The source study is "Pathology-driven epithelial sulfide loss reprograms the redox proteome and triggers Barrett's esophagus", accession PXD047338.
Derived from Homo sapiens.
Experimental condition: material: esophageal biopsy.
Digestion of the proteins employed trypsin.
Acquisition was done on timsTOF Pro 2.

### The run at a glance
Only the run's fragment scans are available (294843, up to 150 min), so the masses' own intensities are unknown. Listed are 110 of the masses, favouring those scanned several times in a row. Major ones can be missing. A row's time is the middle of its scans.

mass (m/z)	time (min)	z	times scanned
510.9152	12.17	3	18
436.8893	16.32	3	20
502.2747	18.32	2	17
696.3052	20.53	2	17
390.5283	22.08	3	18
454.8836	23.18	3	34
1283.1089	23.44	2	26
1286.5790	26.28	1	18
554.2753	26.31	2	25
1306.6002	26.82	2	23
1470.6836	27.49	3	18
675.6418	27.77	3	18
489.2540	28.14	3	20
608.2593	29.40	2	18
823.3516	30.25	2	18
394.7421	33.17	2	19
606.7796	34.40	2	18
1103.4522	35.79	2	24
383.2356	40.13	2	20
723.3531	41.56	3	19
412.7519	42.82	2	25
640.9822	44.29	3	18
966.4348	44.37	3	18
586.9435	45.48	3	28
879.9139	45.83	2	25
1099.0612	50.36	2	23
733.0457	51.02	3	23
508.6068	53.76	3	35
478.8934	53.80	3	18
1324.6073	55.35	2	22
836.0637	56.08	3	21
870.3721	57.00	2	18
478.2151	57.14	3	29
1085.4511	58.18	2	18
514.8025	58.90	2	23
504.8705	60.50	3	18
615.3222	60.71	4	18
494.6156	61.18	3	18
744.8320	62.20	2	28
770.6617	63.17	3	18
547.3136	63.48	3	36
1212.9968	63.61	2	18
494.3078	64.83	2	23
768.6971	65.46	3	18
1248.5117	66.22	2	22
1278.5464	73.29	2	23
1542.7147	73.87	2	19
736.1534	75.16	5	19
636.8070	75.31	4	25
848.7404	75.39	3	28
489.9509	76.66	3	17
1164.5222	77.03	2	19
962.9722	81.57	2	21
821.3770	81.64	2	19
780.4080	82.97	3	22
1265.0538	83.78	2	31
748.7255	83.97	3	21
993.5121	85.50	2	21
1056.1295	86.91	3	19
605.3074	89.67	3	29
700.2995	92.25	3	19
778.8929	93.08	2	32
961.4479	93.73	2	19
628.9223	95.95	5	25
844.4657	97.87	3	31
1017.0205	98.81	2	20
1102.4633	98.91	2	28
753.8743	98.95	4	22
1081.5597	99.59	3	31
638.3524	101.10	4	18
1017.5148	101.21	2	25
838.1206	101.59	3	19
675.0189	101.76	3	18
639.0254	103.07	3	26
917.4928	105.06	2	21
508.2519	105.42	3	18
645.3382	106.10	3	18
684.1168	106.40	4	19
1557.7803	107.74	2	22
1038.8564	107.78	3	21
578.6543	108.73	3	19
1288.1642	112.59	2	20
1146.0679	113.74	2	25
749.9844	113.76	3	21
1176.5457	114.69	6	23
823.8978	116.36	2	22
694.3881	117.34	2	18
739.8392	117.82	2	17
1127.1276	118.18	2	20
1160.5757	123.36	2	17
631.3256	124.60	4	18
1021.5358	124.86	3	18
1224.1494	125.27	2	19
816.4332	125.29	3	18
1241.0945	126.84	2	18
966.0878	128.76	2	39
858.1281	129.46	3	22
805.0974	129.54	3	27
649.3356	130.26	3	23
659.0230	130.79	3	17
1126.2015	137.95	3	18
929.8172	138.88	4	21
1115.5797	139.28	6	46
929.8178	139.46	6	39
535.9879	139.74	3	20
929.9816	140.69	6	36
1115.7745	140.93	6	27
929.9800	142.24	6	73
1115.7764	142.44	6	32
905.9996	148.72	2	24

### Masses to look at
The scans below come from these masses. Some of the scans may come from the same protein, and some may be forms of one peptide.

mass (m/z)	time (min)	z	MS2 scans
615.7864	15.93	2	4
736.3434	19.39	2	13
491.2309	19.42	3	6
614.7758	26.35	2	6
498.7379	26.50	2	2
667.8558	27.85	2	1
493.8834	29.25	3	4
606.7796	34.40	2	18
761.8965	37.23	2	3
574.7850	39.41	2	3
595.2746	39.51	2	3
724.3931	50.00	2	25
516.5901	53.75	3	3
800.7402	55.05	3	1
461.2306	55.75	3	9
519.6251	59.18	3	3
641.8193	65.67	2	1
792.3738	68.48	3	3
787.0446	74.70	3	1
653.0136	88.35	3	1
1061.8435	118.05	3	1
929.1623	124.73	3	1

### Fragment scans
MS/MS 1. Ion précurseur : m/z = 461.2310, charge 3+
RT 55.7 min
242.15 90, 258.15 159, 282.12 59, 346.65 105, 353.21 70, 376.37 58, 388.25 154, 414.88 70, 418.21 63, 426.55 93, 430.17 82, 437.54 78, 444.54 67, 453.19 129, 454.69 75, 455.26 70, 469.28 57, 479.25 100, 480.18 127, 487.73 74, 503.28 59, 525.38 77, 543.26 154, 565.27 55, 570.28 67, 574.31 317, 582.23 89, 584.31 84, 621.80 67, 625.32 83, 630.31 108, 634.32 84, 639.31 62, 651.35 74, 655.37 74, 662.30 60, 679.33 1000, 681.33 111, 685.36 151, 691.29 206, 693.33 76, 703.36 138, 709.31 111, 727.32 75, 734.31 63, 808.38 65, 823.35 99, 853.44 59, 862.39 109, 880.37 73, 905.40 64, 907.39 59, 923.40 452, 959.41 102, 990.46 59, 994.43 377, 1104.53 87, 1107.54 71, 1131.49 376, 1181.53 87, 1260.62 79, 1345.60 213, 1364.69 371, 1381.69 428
Best hit: NKLEGLEDALQK + an aluminium ion in place of three protons (+23.958 Da) (site open)
Confidence: 90%
Other candidates: none close
What each peak is:
| m/z | ion |
|---|---|
| 923.40 | b8 |
| 1381.69 | precursor |
| 994.43 | b9 |
| 574.31 | y5 |
| 258.15 | y2-NH3 |
| 388.25 | y3 |
| 453.19 | b8-H2O++ |
| 709.31 | y6-H2O |
| 634.32 | y11++ |
| 625.32 | y11-H2O++ |
| 727.32 | y6 |
| 655.37 | b6 |
| 1107.54 | b10 |
| 570.28 | y10++ |
| 808.38 | b7 |
| 905.40 | b8-H2O |

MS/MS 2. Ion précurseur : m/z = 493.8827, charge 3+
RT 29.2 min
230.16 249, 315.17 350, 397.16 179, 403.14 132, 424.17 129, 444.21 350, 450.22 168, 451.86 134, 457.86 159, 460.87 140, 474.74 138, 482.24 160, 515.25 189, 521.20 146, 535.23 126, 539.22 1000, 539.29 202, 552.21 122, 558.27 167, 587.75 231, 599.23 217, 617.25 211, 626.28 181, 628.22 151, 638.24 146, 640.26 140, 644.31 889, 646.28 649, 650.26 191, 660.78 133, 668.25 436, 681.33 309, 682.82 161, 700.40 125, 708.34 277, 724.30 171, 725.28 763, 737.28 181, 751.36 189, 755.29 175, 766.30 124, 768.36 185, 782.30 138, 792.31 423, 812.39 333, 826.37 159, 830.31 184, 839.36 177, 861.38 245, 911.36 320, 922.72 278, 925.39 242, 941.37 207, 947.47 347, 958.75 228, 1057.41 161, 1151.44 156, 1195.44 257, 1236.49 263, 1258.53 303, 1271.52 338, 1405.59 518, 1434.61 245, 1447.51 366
Best hit: SRAEAESWYQTK plus an aluminium ion in place of three protons (+23.958 Da), site not determined
Confidence: 90%
Other candidates: none close
What each peak is:
| m/z | ion |
|---|---|
| 668.25 | b6 |
| 444.21 | b4 |
| 315.17 | b3 |
| 812.39 | y6 |
| 708.34 | y5-NH3 |
| 1236.49 | y10 |
| 941.37 | b8 |
| 515.25 | b5 |
| 737.28 | b7-H2O |
| 755.29 | b7 |

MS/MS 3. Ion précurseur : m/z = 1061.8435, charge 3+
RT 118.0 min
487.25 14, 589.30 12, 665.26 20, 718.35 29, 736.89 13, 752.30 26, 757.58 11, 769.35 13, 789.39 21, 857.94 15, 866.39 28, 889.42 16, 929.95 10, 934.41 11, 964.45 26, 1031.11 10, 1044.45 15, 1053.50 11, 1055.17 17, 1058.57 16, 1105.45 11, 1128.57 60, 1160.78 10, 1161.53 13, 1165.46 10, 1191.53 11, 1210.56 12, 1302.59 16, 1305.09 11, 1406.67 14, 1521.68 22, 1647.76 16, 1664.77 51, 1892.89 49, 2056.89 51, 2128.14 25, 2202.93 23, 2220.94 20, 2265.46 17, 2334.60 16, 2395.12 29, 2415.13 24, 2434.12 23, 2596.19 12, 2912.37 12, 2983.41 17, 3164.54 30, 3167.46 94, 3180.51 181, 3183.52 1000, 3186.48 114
Best hit: QRDSEM[Oxidation]GQQSLLFQIDYPEIAEGIM[Oxidation]PR
Confidence: 90%
Other candidates: none close
What each peak is:
| m/z | ion |
|---|---|
| 1128.57 | y10 |
| 1664.77 | b14 |
| 1892.89 | b16 |
| 2395.12 | b20 |
| 718.35 | y6 |
| 789.39 | y7 |
| 1647.76 | b14-NH3 |
| 889.42 | b15++ |
| 1406.67 | y12 |
| 2912.37 | b25 |
| 589.30 | y5 |

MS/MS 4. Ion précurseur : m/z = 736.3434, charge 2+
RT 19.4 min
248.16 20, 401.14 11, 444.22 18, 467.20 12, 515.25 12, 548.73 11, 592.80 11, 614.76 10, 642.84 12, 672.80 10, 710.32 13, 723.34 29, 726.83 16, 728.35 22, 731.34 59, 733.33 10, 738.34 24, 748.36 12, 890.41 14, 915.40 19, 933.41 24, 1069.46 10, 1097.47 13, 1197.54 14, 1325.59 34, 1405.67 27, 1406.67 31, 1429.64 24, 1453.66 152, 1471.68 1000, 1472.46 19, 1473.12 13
Best hit: SRAEAESW[Oxidation]YQTK
Confidence: 40%
Other candidates: other - 60%
What each peak is:
| m/z | ion |
|---|---|
| 1471.68 | precursor |
| 731.34 | b7 |
| 1325.59 | b11 |
| 723.34 | y5-H2O |
| 933.41 | b8 |
| 248.16 | y2 |
| 915.40 | b8-H2O |
| 444.22 | b4 |
| 467.20 | b8++ |
| 515.25 | b5 |
| 548.73 | b9++ |

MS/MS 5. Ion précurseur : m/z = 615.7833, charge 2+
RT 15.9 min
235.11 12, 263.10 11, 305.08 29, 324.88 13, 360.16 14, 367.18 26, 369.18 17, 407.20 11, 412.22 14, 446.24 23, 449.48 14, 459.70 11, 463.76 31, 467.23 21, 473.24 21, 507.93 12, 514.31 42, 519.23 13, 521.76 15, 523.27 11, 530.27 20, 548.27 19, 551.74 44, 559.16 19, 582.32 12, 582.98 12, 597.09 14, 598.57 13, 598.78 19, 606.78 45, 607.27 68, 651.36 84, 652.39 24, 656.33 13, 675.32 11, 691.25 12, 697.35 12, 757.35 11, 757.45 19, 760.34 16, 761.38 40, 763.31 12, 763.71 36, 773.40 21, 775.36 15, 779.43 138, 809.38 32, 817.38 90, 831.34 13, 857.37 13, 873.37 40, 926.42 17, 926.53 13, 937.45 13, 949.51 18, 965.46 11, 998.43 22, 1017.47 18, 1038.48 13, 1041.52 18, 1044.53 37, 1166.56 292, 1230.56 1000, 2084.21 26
Best hit: [Acetyl]-M[Oxidation]DFQHRPGGK
Confidence: 99%
Other candidates: none close
What each peak is:
| m/z | ion |
|---|---|
| 1230.56 | precursor |
| 779.43 | y7 |
| 651.36 | y6 |
| 607.27 | precursor-NH3++ |
| 606.78 | precursor-H2O++ |
| 514.31 | y5 |
| 873.37 | b6 |
| 463.76 | y8++ |
| 305.08 | b2 |
| 1041.52 | y9 |

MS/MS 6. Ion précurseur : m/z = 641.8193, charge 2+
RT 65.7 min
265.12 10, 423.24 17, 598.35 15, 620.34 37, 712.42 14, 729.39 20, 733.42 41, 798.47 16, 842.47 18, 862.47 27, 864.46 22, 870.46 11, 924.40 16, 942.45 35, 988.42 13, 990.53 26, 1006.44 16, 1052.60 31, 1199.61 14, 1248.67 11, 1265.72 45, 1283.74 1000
Best hit: EYQELM[Oxidation]NVKL
Confidence: 90%
Other candidates: none close
What each peak is:
| m/z | ion |
|---|---|
| 733.42 | y6 |
| 620.34 | y5 |
| 862.47 | y7 |
| 990.53 | y8 |
| 265.12 | a2 |

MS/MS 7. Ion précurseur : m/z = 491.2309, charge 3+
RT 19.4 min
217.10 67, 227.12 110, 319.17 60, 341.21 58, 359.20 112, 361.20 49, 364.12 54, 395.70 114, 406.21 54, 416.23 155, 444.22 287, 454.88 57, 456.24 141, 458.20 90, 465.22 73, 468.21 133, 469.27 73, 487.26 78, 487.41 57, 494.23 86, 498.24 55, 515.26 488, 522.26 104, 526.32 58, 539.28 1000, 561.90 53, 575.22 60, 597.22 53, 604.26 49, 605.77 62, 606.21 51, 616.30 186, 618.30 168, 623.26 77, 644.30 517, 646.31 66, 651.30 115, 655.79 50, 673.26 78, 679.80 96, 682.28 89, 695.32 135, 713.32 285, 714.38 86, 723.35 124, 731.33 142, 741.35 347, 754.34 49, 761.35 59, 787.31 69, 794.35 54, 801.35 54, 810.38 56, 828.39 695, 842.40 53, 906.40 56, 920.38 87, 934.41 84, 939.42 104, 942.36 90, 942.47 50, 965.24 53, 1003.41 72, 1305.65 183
Best hit: SRAEAESW[Oxidation]YQTK
Confidence: 40%
Other candidates: other - 60%
What each peak is:
| m/z | ion |
|---|---|
| 539.28 | y4 |
| 828.39 | y6 |
| 644.30 | b6 |
| 515.26 | b5 |
| 741.35 | y5 |
| 444.22 | b4 |
| 713.32 | b7-H2O |
| 616.30 | a6 |
| 416.23 | a4 |
| 731.33 | b7 |
| 723.35 | y5-H2O |
| 359.20 | y3-NH3 |
| 227.12 | b2-NH3 |
| 939.42 | y7-H2O |
| 522.26 | y4-NH3 |
| 458.20 | b8-H2O++ |
| 605.77 | y10-H2O++ |
| 810.38 | y6-H2O |
| 604.26 | b10-NH3++ |

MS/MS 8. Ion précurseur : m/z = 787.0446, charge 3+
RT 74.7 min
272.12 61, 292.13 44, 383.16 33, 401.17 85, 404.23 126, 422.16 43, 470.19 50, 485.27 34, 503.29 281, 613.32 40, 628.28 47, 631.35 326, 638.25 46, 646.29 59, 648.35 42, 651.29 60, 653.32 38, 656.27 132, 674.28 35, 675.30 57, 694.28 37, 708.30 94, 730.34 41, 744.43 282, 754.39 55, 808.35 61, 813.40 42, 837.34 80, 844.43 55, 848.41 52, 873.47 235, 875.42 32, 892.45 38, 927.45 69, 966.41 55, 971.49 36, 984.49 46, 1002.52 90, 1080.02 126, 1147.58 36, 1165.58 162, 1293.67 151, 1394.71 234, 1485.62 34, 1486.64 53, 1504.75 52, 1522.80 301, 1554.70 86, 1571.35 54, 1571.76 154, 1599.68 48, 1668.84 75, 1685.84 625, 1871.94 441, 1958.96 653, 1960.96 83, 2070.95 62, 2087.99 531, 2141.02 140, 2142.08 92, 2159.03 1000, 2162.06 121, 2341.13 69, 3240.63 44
Best hit: AEAESWYQTKYEELQVTAGR
Confidence: 99%
Other candidates: none close
What each peak is:
| m/z | ion |
|---|---|
| 2159.03 | y18 |
| 1958.96 | y16 |
| 1685.84 | y14 |
| 2087.99 | y17 |
| 1871.94 | y15 |
| 631.35 | y6 |
| 1522.80 | y13 |
| 744.43 | y7 |
| 503.29 | y5 |
| 873.47 | y8 |
| 1394.71 | y12 |
| 1165.58 | y10 |
| 1293.67 | y11 |
| 2141.02 | y18-H2O |
| 656.27 | b6-H2O |
| 404.23 | y4 |
| 1080.02 | y18++ |
| 1002.52 | y9 |
| 401.17 | b4 |
| 837.34 | b7 |
| 1668.84 | y14-NH3 |
| 927.45 | y15-H2O++ |
| 2070.95 | y17-NH3 |
| 808.35 | b13++ |
| 272.12 | b3 |
| 1486.64 | b12 |
| 1504.75 | y13-H2O |
| 470.19 | b5-H2O |
| 292.13 | int YQ |
| 422.16 | int YEE |
| 971.49 | y16-NH3++ |
| 1147.58 | y10-H2O |
| 674.28 | b6 |
| 383.16 | b4-H2O |

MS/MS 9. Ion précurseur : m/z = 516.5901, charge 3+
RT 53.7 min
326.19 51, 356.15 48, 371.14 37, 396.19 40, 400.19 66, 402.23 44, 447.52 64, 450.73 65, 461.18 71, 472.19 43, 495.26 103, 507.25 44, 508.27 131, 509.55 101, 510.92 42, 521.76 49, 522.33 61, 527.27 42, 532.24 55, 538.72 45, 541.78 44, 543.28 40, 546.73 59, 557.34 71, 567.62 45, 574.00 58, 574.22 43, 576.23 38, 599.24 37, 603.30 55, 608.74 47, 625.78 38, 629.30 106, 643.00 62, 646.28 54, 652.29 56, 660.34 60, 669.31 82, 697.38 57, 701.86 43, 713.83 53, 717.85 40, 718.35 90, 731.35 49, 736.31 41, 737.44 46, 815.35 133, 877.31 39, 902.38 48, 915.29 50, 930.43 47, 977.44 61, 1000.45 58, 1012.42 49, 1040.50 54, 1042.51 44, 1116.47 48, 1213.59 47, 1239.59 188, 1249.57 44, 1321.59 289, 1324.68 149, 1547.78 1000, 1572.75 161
Best hit: LLKEYQELM[Oxidation]NVK with an aluminium ion in place of three protons (+23.958 Da) (unlocalised)
Confidence: 25%
Other candidates: other - 75%
What each peak is:
| m/z | ion |
|---|---|
| 1321.59 | y10 |
| 508.27 | b4 |
| 495.26 | precursor-CH4SO+++ |
| 400.19 | b6++ |
| 652.29 | y10-H2O++ |
| 1040.50 | y8 |
| 510.92 | precursor-NH3+++ |

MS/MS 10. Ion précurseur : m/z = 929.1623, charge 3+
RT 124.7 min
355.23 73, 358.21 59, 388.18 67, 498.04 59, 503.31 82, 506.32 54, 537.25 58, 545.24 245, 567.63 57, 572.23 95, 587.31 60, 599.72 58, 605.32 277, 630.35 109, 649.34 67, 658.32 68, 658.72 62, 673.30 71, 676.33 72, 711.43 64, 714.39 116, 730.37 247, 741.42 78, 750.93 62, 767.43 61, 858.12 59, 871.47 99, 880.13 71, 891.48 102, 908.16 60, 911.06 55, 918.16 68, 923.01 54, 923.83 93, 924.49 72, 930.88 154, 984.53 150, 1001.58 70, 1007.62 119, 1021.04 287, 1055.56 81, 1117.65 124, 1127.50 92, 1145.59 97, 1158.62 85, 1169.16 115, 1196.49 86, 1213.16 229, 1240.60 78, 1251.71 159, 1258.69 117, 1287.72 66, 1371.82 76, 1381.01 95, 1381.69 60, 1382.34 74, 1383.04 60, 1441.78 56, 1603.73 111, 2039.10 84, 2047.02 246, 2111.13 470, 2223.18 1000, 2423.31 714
Best hit: NTM[Oxidation]SLLAANNLLAGLRGEPM[Oxidation]PSELKL
Confidence: 60%
Other candidates: other - 40%
What each peak is:
| m/z | ion |
|---|---|
| 2223.18 | y21 |
| 2423.31 | y23 |
| 545.24 | b5-H2O |
| 984.53 | y18++ |
| 2039.10 | y19 |
| 1055.56 | y20++ |
| 676.33 | b6 |
| 658.32 | b6-H2O |

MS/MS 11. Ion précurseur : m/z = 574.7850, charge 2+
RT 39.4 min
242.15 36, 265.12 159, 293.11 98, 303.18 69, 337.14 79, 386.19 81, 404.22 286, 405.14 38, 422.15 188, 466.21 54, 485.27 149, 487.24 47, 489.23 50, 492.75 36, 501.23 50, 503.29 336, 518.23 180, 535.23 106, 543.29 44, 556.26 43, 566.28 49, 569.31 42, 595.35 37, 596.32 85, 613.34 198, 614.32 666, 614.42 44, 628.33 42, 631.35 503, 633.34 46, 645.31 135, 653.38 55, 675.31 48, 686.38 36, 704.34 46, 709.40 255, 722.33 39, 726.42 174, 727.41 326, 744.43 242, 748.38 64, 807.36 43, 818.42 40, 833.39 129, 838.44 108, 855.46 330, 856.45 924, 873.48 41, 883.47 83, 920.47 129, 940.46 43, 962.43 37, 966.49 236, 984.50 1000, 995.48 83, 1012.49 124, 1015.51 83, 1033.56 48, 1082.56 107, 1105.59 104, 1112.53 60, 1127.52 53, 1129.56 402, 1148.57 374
Best hit: YEELQ[Ammonia-loss]VTAGR
Confidence: 70%
Other candidates: other - 30%
What each peak is:
| m/z | ion |
|---|---|
| 856.45 | y8 |
| 614.32 | y6 |
| 503.29 | y5 |
| 727.41 | y7 |
| 404.22 | y4 |
| 709.40 | y7-H2O |
| 422.15 | b3 |
| 265.12 | a2 |
| 485.27 | y5-H2O |
| 838.44 | y8-H2O |
| 535.23 | b4 |
| 293.11 | b2 |
| 596.32 | y6-H2O |
| 303.18 | y3 |

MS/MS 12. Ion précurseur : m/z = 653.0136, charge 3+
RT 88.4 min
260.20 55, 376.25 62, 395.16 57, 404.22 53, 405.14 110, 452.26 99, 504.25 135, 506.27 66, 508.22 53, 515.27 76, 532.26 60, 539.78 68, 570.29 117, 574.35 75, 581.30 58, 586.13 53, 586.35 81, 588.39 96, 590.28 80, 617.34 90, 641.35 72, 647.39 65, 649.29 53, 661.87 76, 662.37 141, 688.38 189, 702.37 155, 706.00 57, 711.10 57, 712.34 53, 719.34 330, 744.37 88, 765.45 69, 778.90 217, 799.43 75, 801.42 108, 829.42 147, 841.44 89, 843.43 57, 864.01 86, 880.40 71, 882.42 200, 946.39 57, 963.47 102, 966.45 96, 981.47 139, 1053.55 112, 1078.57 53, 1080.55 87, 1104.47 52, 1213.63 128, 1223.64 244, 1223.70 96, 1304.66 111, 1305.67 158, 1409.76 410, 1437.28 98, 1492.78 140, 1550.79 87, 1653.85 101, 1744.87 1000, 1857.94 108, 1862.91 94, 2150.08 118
Best hit: VISTM[Oxidation]SVGIDHLALDEIK
Confidence: 99%
Other candidates: none close
What each peak is:
| m/z | ion |
|---|---|
| 1744.87 | y16 |
| 1409.76 | y13 |
| 1223.64 | y11 |
| 778.90 | y14++ |
| 688.38 | y6 |
| 829.42 | y15++ |
| 1492.78 | y14-CH4SO |
| 1053.55 | y9 |
| 1857.94 | y17 |
| 617.34 | y5 |
| 1550.79 | b15-H2O |
| 661.87 | y12++ |
| 260.20 | y2 |

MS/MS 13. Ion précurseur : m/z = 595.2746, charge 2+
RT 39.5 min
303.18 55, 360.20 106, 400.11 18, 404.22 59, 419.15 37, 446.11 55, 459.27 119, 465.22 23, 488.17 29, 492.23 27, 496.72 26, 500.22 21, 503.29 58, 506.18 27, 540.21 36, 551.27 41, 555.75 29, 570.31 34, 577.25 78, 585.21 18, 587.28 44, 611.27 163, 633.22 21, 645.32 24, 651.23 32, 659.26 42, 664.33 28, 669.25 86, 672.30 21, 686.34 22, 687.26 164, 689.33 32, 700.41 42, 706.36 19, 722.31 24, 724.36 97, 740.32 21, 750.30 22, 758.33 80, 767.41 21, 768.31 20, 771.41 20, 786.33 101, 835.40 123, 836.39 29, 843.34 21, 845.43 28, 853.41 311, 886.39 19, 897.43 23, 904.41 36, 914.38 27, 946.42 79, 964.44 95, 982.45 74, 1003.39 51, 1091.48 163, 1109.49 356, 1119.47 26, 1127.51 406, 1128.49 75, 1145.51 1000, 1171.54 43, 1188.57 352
Best hit: YEELQVTAGR with an aluminium ion in place of three protons (+23.958 Da) (unlocalised)
Confidence: 40%
Other candidates: other - 60%
What each peak is:
| m/z | ion |
|---|---|
| 687.26 | b5 |
| 786.33 | b6 |
| 669.25 | b5-H2O |
| 404.22 | y4 |
| 503.29 | y5 |
| 446.11 | b3 |
| 303.18 | y3 |
| 659.26 | a5 |
| 897.43 | y8 |
| 768.31 | b6-H2O |

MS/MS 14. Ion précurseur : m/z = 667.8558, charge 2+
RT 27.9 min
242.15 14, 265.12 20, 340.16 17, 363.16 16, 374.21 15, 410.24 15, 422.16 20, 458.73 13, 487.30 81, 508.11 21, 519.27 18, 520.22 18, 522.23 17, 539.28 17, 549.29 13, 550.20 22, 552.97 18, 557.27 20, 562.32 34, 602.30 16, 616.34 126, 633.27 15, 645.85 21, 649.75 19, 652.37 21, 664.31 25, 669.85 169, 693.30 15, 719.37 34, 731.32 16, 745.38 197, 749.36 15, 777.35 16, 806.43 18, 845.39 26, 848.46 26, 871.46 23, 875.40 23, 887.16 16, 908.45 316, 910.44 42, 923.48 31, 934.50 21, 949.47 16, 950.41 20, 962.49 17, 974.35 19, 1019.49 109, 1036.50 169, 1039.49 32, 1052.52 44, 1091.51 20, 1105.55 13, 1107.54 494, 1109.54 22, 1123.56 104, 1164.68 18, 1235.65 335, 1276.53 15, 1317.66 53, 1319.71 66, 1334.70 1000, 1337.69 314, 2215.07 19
Best hit: VKAQYEEIAQR
Confidence: 99%
Other candidates: none close
What each peak is:
| m/z | ion |
|---|---|
| 1334.70 | precursor |
| 1107.54 | y9 |
| 1235.65 | y10 |
| 908.45 | y7 |
| 745.38 | y6 |
| 1036.50 | y8 |
| 616.34 | y5 |
| 1019.49 | y8-NH3 |
| 487.30 | y4 |
| 719.37 | b6 |
| 422.16 | int YEE |
| 374.21 | y3 |
| 410.24 | b4-NH3 |

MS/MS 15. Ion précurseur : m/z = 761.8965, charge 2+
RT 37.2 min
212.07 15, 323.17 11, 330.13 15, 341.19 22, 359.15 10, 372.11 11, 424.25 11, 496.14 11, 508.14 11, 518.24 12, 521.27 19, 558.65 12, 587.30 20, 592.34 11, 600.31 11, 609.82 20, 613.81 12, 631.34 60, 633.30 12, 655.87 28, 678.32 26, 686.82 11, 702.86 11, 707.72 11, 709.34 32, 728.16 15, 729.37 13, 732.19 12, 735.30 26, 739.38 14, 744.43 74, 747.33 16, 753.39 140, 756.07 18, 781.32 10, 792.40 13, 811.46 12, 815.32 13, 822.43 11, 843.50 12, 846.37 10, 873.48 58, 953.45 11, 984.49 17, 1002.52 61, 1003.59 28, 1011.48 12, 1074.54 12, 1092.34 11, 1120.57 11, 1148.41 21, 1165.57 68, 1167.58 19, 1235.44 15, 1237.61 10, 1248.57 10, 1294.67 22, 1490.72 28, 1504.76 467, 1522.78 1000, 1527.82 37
Against scan 8, this peptide measures about 836.33 Da lighter. Shared peaks include that scan's y6, y7, y8, y9 and y10.
Best hit: QTKYEELQVTAGR
Confidence: 85%
Other candidates: other - 15%
What each peak is:
| m/z | ion |
|---|---|
| 1522.78 | precursor |
| 753.39 | precursor-NH3++ |
| 744.43 | y7 |
| 1165.57 | y10 |
| 1002.52 | y9 |
| 631.34 | y6 |
| 873.48 | y8 |
| 341.19 | b3-NH3 |
| 521.27 | b4 |
| 984.49 | y9-H2O |

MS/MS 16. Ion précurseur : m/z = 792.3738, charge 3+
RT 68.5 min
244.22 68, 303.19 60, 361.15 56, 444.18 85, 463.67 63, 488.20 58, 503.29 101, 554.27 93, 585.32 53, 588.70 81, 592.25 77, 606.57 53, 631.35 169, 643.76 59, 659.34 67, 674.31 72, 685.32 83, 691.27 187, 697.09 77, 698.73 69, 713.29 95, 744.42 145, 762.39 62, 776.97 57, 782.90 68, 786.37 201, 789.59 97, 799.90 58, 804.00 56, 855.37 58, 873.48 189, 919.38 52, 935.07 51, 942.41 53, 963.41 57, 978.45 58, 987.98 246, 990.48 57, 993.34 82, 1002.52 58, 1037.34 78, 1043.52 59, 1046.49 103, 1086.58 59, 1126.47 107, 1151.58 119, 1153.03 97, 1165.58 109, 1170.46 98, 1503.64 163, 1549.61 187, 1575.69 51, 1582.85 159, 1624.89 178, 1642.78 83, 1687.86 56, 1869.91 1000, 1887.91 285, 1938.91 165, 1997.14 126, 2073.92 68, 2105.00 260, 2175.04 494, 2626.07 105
Best hit: AEAESW[Oxidation]YQTKYEELQVTAGR
Confidence: 35%
Other candidates: other - 65%
What each peak is:
| m/z | ion |
|---|---|
| 1869.91 | y15-H2O |
| 2175.04 | y18 |
| 1887.91 | y15 |
| 987.98 | y16++ |
| 786.37 | precursor-H2O+++ |
| 873.48 | y8 |
| 631.35 | y6 |
| 744.42 | y7 |
| 1165.58 | y10 |
| 503.29 | y5 |
| 1043.52 | y17-H2O++ |
| 1002.52 | y9 |
| 488.20 | b5 |

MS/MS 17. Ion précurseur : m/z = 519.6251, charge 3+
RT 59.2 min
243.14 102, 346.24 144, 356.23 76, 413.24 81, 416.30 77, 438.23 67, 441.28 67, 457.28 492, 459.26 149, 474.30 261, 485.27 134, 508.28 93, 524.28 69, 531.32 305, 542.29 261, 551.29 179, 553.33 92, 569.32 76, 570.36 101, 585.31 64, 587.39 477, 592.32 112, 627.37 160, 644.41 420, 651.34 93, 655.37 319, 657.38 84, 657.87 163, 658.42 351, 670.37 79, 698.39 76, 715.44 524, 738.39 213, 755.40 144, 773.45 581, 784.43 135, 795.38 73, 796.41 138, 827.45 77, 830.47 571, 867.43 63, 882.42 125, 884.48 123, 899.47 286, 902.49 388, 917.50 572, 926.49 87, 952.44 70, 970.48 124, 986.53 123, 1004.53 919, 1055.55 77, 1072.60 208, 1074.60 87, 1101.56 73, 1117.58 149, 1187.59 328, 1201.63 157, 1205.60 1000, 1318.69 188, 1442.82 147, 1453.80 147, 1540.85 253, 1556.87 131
Compared with scan 1, this peptide measures about 175.18 Da heavier. Shared peaks include scan 1's b6. Moved by the same mass, divided by the ion's charge: that scan's y6 to 902.49 (y8 here), y10++ to 657.87 (y12++ here).
Best hit: NKLEGLEDALQKAK
Confidence: 99%
Other candidates: none close
What each peak is:
| m/z | ion |
|---|---|
| 773.45 | y7 |
| 457.28 | y4-NH3 |
| 587.39 | y5 |
| 902.49 | y8 |
| 658.42 | y6 |
| 655.37 | b6 |
| 474.30 | y4 |
| 542.29 | b5 |
| 1072.60 | y10 |
| 657.87 | y12++ |
| 1201.63 | y11 |
| 1442.82 | y13 |
| 346.24 | y3 |
| 784.43 | b7 |
| 485.27 | b4 |
| 882.42 | b8-NH3 |
| 970.48 | b9 |
| 884.48 | y8-H2O |
| 592.32 | y11-H2O++ |
| 243.14 | b4++ |
| 570.36 | y5-NH3 |
| 670.37 | b12++ |
| 356.23 | b3 |
| 524.28 | b5-H2O |
| 441.28 | int ALQK |

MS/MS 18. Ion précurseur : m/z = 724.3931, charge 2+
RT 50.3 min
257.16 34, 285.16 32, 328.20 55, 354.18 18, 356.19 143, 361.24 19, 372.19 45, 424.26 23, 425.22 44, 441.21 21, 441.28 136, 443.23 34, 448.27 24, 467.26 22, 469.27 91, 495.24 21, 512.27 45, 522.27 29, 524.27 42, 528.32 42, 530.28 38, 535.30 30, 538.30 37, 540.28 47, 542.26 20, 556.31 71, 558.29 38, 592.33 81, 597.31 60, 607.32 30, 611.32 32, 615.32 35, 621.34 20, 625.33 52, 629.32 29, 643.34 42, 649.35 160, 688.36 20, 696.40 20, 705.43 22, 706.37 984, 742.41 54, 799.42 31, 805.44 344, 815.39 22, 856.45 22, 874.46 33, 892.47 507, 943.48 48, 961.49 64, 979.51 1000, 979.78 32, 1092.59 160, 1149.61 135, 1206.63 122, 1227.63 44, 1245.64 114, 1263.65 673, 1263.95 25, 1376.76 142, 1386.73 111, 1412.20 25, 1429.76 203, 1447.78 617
Best hit: AIGGGLSSVGGGSSTIK
Confidence: 99%
Other candidates: none close
What each peak is:
| m/z | ion |
|---|---|
| 979.51 | y11 |
| 706.37 | y8 |
| 1263.65 | y15 |
| 1447.78 | precursor |
| 892.47 | y10 |
| 805.44 | y9 |
| 1092.59 | y12 |
| 649.35 | y7 |
| 356.19 | b5 |
| 1376.76 | y16 |
| 441.28 | a6 |
| 1149.61 | y13 |
| 1206.63 | y14 |
| 1245.64 | y15-H2O |
| 469.27 | b6 |
| 592.33 | y6 |
| 556.31 | b7 |
| 961.49 | y11-H2O |
| 328.20 | a5 |
| 742.41 | b9 |
| 625.33 | b8-H2O |
| 528.32 | a7 |
| 643.34 | b8 |
| 538.30 | b7-H2O |
| 874.46 | y10-H2O |
| 285.16 | int IGGG |
| 799.42 | b10 |
| 535.30 | y5 |
| 448.27 | y4 |
| 856.45 | b11 |
| 688.36 | y8-H2O |
| 361.24 | y3 |

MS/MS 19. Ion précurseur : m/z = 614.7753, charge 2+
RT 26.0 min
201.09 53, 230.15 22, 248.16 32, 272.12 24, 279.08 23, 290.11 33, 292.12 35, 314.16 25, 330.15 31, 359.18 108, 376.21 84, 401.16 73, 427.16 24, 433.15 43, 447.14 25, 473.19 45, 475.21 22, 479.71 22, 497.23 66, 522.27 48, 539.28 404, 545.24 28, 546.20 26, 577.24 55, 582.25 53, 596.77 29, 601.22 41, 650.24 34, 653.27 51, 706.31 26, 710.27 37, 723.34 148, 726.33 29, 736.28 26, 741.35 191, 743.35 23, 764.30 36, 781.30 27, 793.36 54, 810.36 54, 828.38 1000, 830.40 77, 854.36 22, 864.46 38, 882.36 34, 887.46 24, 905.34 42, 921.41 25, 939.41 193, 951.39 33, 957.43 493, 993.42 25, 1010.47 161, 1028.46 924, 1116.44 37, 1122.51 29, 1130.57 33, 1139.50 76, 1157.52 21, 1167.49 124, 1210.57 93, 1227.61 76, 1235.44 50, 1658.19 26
Relative to scan 8, this peptide measures about 1130.58 Da lighter. Shared peaks include scan 8's b3 and b4. Moved by the same mass: scan 8's y15 to 741.35 (y5 here), y16 to 828.38 (y6 here), y17 to 957.43 (y7 here), y18 to 1028.46 (y8 here).
Best hit: AEAESW[Oxidation]YQTK
Confidence: 90%
Other candidates: none close
What each peak is:
| m/z | ion |
|---|---|
| 828.38 | y6 |
| 1028.46 | y8 |
| 957.43 | y7 |
| 539.28 | y4 |
| 939.41 | y7-H2O |
| 741.35 | y5 |
| 1010.47 | y8-H2O |
| 723.34 | y5-H2O |
| 359.18 | y3-NH3 |
| 376.21 | y3 |
| 1139.50 | y9-H2O |
| 401.16 | b4 |
| 292.12 | int YQ |
| 290.11 | int SW[Oxidation] |
| 248.16 | y2 |
| 272.12 | b3 |
| 230.15 | y2-H2O |
| 1157.52 | y9 |

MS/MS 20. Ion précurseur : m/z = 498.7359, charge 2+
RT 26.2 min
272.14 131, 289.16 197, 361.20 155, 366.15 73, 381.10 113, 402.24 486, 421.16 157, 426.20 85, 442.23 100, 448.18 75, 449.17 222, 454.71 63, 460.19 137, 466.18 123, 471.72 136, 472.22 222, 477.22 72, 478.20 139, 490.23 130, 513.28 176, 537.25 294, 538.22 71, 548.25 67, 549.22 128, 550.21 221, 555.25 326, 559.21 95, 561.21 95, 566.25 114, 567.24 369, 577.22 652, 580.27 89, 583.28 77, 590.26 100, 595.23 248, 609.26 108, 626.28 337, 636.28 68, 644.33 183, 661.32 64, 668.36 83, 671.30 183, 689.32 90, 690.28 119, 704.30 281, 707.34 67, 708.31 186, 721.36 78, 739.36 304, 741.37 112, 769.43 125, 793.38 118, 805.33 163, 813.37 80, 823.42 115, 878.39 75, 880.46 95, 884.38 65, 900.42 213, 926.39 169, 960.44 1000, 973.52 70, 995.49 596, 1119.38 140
Best hit: QEIAEINR, carrying an aluminium ion in place of three protons (+23.958 Da) at an undetermined site
Confidence: 90%
Other candidates: none close
What each peak is:
| m/z | ion |
|---|---|
| 577.22 | b5-H2O |
| 402.24 | y3 |
| 567.24 | a5 |
| 626.28 | y5 |
| 555.25 | y4 |
| 739.36 | y6 |
| 595.23 | b5 |
| 289.16 | y2 |
| 708.31 | b6 |
| 805.33 | b7-NH3 |
| 272.14 | y2-NH3 |
| 609.26 | y5-NH3 |
| 442.23 | b4 |
| 721.36 | y6-H2O |
| 538.22 | y4-NH3 |

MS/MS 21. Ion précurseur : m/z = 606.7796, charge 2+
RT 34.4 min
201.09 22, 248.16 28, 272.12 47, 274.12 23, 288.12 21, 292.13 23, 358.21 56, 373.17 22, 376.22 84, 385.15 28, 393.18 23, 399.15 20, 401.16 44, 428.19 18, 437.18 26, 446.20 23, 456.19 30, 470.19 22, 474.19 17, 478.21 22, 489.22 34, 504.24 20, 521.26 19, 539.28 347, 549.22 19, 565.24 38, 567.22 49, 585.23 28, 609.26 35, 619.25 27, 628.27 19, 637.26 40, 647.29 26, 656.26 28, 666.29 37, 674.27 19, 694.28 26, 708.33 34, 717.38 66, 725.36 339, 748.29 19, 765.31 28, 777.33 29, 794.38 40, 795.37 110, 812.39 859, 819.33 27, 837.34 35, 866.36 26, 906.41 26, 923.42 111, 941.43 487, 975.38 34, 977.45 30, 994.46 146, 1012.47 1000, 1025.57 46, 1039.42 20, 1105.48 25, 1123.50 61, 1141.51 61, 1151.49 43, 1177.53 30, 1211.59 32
Against scan 19, the neutral mass is about 15.99 Da lighter. Shared peaks include that scan's b3, b4, y2, y3 and y4. Moved by the same mass: scan 19's y5 to 725.36, y6 to 812.39, y7 to 941.43, y8 to 1012.47, y9 to 1141.51.
Best hit: AEAESWYQTK
Confidence: 99%
Other candidates: none close
What each peak is:
| m/z | ion |
|---|---|
| 1012.47 | y8 |
| 812.39 | y6 |
| 941.43 | y7 |
| 539.28 | y4 |
| 725.36 | y5 |
| 994.46 | y8-H2O |
| 923.42 | y7-H2O |
| 795.37 | y6-NH3 |
| 376.22 | y3 |
| 1123.50 | y9-H2O |
| 1141.51 | y9 |
| 358.21 | y3-H2O |
| 272.12 | b3 |
| 401.16 | b4 |
| 794.38 | y6-H2O |
| 565.24 | int SWYQ |
| 837.34 | b7 |
| 708.33 | y5-NH3 |
| 656.26 | b6-H2O |
| 248.16 | y2 |
| 819.33 | b7-H2O |
| 437.18 | int SWY |
| 292.13 | int YQ |
| 274.12 | int SW |
| 478.21 | int WYQ |
| 470.19 | b5-H2O |
| 201.09 | b2 |
| 373.17 | a4 |
| 288.12 | int AES |
| 674.27 | b6 |
| 474.19 | int AESW |

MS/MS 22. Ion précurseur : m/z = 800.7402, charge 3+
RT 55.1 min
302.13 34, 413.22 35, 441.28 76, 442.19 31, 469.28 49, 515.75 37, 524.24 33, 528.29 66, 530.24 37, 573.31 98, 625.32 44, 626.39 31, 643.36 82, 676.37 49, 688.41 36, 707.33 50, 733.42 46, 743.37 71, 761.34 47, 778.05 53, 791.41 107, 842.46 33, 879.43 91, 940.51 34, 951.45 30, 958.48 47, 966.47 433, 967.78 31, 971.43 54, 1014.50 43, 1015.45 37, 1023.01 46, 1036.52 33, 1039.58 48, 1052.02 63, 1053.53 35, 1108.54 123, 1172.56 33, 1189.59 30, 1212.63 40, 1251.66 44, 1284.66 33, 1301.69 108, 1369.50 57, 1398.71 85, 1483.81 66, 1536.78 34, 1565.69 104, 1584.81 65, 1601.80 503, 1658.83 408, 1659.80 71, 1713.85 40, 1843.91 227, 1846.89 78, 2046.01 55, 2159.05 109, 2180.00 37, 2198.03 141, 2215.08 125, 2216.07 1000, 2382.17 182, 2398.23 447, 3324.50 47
Best hit: AIGGGLSSVGGGSSTIKYTTT[Dehydrated]SSSSR
Confidence: 10%
Other candidates: AIGGGLSSVGGGSSTIKYTT[Dehydrated]TSSSSR - 5%; AIGGGLSSVGGGSSTIKYTTTSS[Dehydrated]SSR - 5%; AIGGGLSSVGGGSSTIKYTTTSSS[Dehydrated]SR - 5%; other - 75%
What each peak is (top candidate):
| m/z | ion |
|---|---|
| 2216.07 | y24 |
| 1601.80 | y16 |
| 966.47 | y20++ |
| 1658.83 | y17 |
| 2198.03 | y24-H2O |
| 1108.54 | y24++ |
| 2159.05 | y23 |
| 1301.69 | b16 |
| 879.43 | y18++ |
| 441.28 | a6 |
| 971.43 | y9 |
| 707.33 | y7 |
| 469.28 | b6 |
| 1023.01 | y21++ |
| 625.32 | b8-H2O |
| 1014.50 | y21-NH3++ |
| 1212.63 | y11 |

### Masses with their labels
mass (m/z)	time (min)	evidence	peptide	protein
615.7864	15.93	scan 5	[Acetyl]-M[Oxidation]DFQHRPGGK	SF3A2
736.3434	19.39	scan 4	SRAEAESW[Oxidation]YQTK (only a guess)	KRT6A (or a close relative), a contaminant, if the peptide is right
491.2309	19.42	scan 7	SRAEAESW[Oxidation]YQTK (only a guess)	KRT6A (or a close relative), a contaminant, if the peptide is right
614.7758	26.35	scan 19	AEAESW[Oxidation]YQTK	KRT6A (or a close relative), a contaminant
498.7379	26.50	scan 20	QEIAEINR with an aluminium ion in place of three protons (+23.958 Da); the site is not settled	KRT6A (or a close relative), a contaminant
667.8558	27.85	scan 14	VKAQYEEIAQR	KRT6A (or a close relative), a contaminant
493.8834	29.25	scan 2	SRAEAESWYQTK with an aluminium ion in place of three protons (+23.958 Da) (unlocalised)	KRT6A (or a close relative), a contaminant
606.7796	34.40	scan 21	AEAESWYQTK	KRT6A (or a close relative), a contaminant
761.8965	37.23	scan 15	QTKYEELQVTAGR	KRT6A (or a close relative), a contaminant
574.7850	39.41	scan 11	YEELQ[Ammonia-loss]VTAGR (uncertain)	KRT6A (or a close relative), a contaminant, if the peptide is right
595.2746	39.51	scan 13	YEELQVTAGR plus an aluminium ion in place of three protons (+23.958 Da), site not determined (only a guess)	KRT6A (or a close relative), a contaminant, if the peptide is right
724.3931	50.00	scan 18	AIGGGLSSVGGGSSTIK	KRT6A (or a close relative), a contaminant
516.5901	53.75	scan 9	LLKEYQELM[Oxidation]NVK with an aluminium ion in place of three protons (+23.958 Da) (unlocalised) (only a guess)	KRT6A (or a close relative), a contaminant, if the peptide is right
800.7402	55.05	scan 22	AIGGGLSSVGGGSSTIKYTTT[Dehydrated]SSSSR (only a guess)	KRT6A (or a close relative), a contaminant, if the peptide is right
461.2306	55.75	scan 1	NKLEGLEDALQK with an aluminium ion in place of three protons (+23.958 Da); the site is not settled	KRT6A (or a close relative), a contaminant
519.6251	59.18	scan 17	NKLEGLEDALQKAK	KRT6A (or a close relative), a contaminant
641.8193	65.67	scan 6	EYQELM[Oxidation]NVKL	KRT6A (or a close relative), a contaminant
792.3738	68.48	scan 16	AEAESW[Oxidation]YQTKYEELQVTAGR (only a guess)	KRT6A (or a close relative), a contaminant, if the peptide is right
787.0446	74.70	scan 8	AEAESWYQTKYEELQVTAGR	KRT6A (or a close relative), a contaminant
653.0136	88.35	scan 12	VISTM[Oxidation]SVGIDHLALDEIK	GRHPR
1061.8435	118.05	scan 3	QRDSEM[Oxidation]GQQSLLFQIDYPEIAEGIM[Oxidation]PR	SF3A2
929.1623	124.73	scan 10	NTM[Oxidation]SLLAANNLLAGLRGEPM[Oxidation]PSELKL (uncertain)	GRHPR, if the peptide is right

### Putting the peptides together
- Scans 1, 2, 6, 8, 14, 15, 17, 18, 19, 20 and 21: 10 peptides of Keratin, type II cytoskeletal 6A (KRT6A, P02538), a common contaminant. These scans cover residues 337-369, 379-386, 425-438, 447-456 and 534-550 of its 564 residues. Each could also come from a close relative. Scans 4, 7, 9, 11, 13, 16 and 22 may belong here too.
- Scans 3 and 5: 2 peptides of Splicing factor 3A subunit 2 (SF3A2, Q15428). These scans cover residues 1-10 and 122-148 of its 464 residues.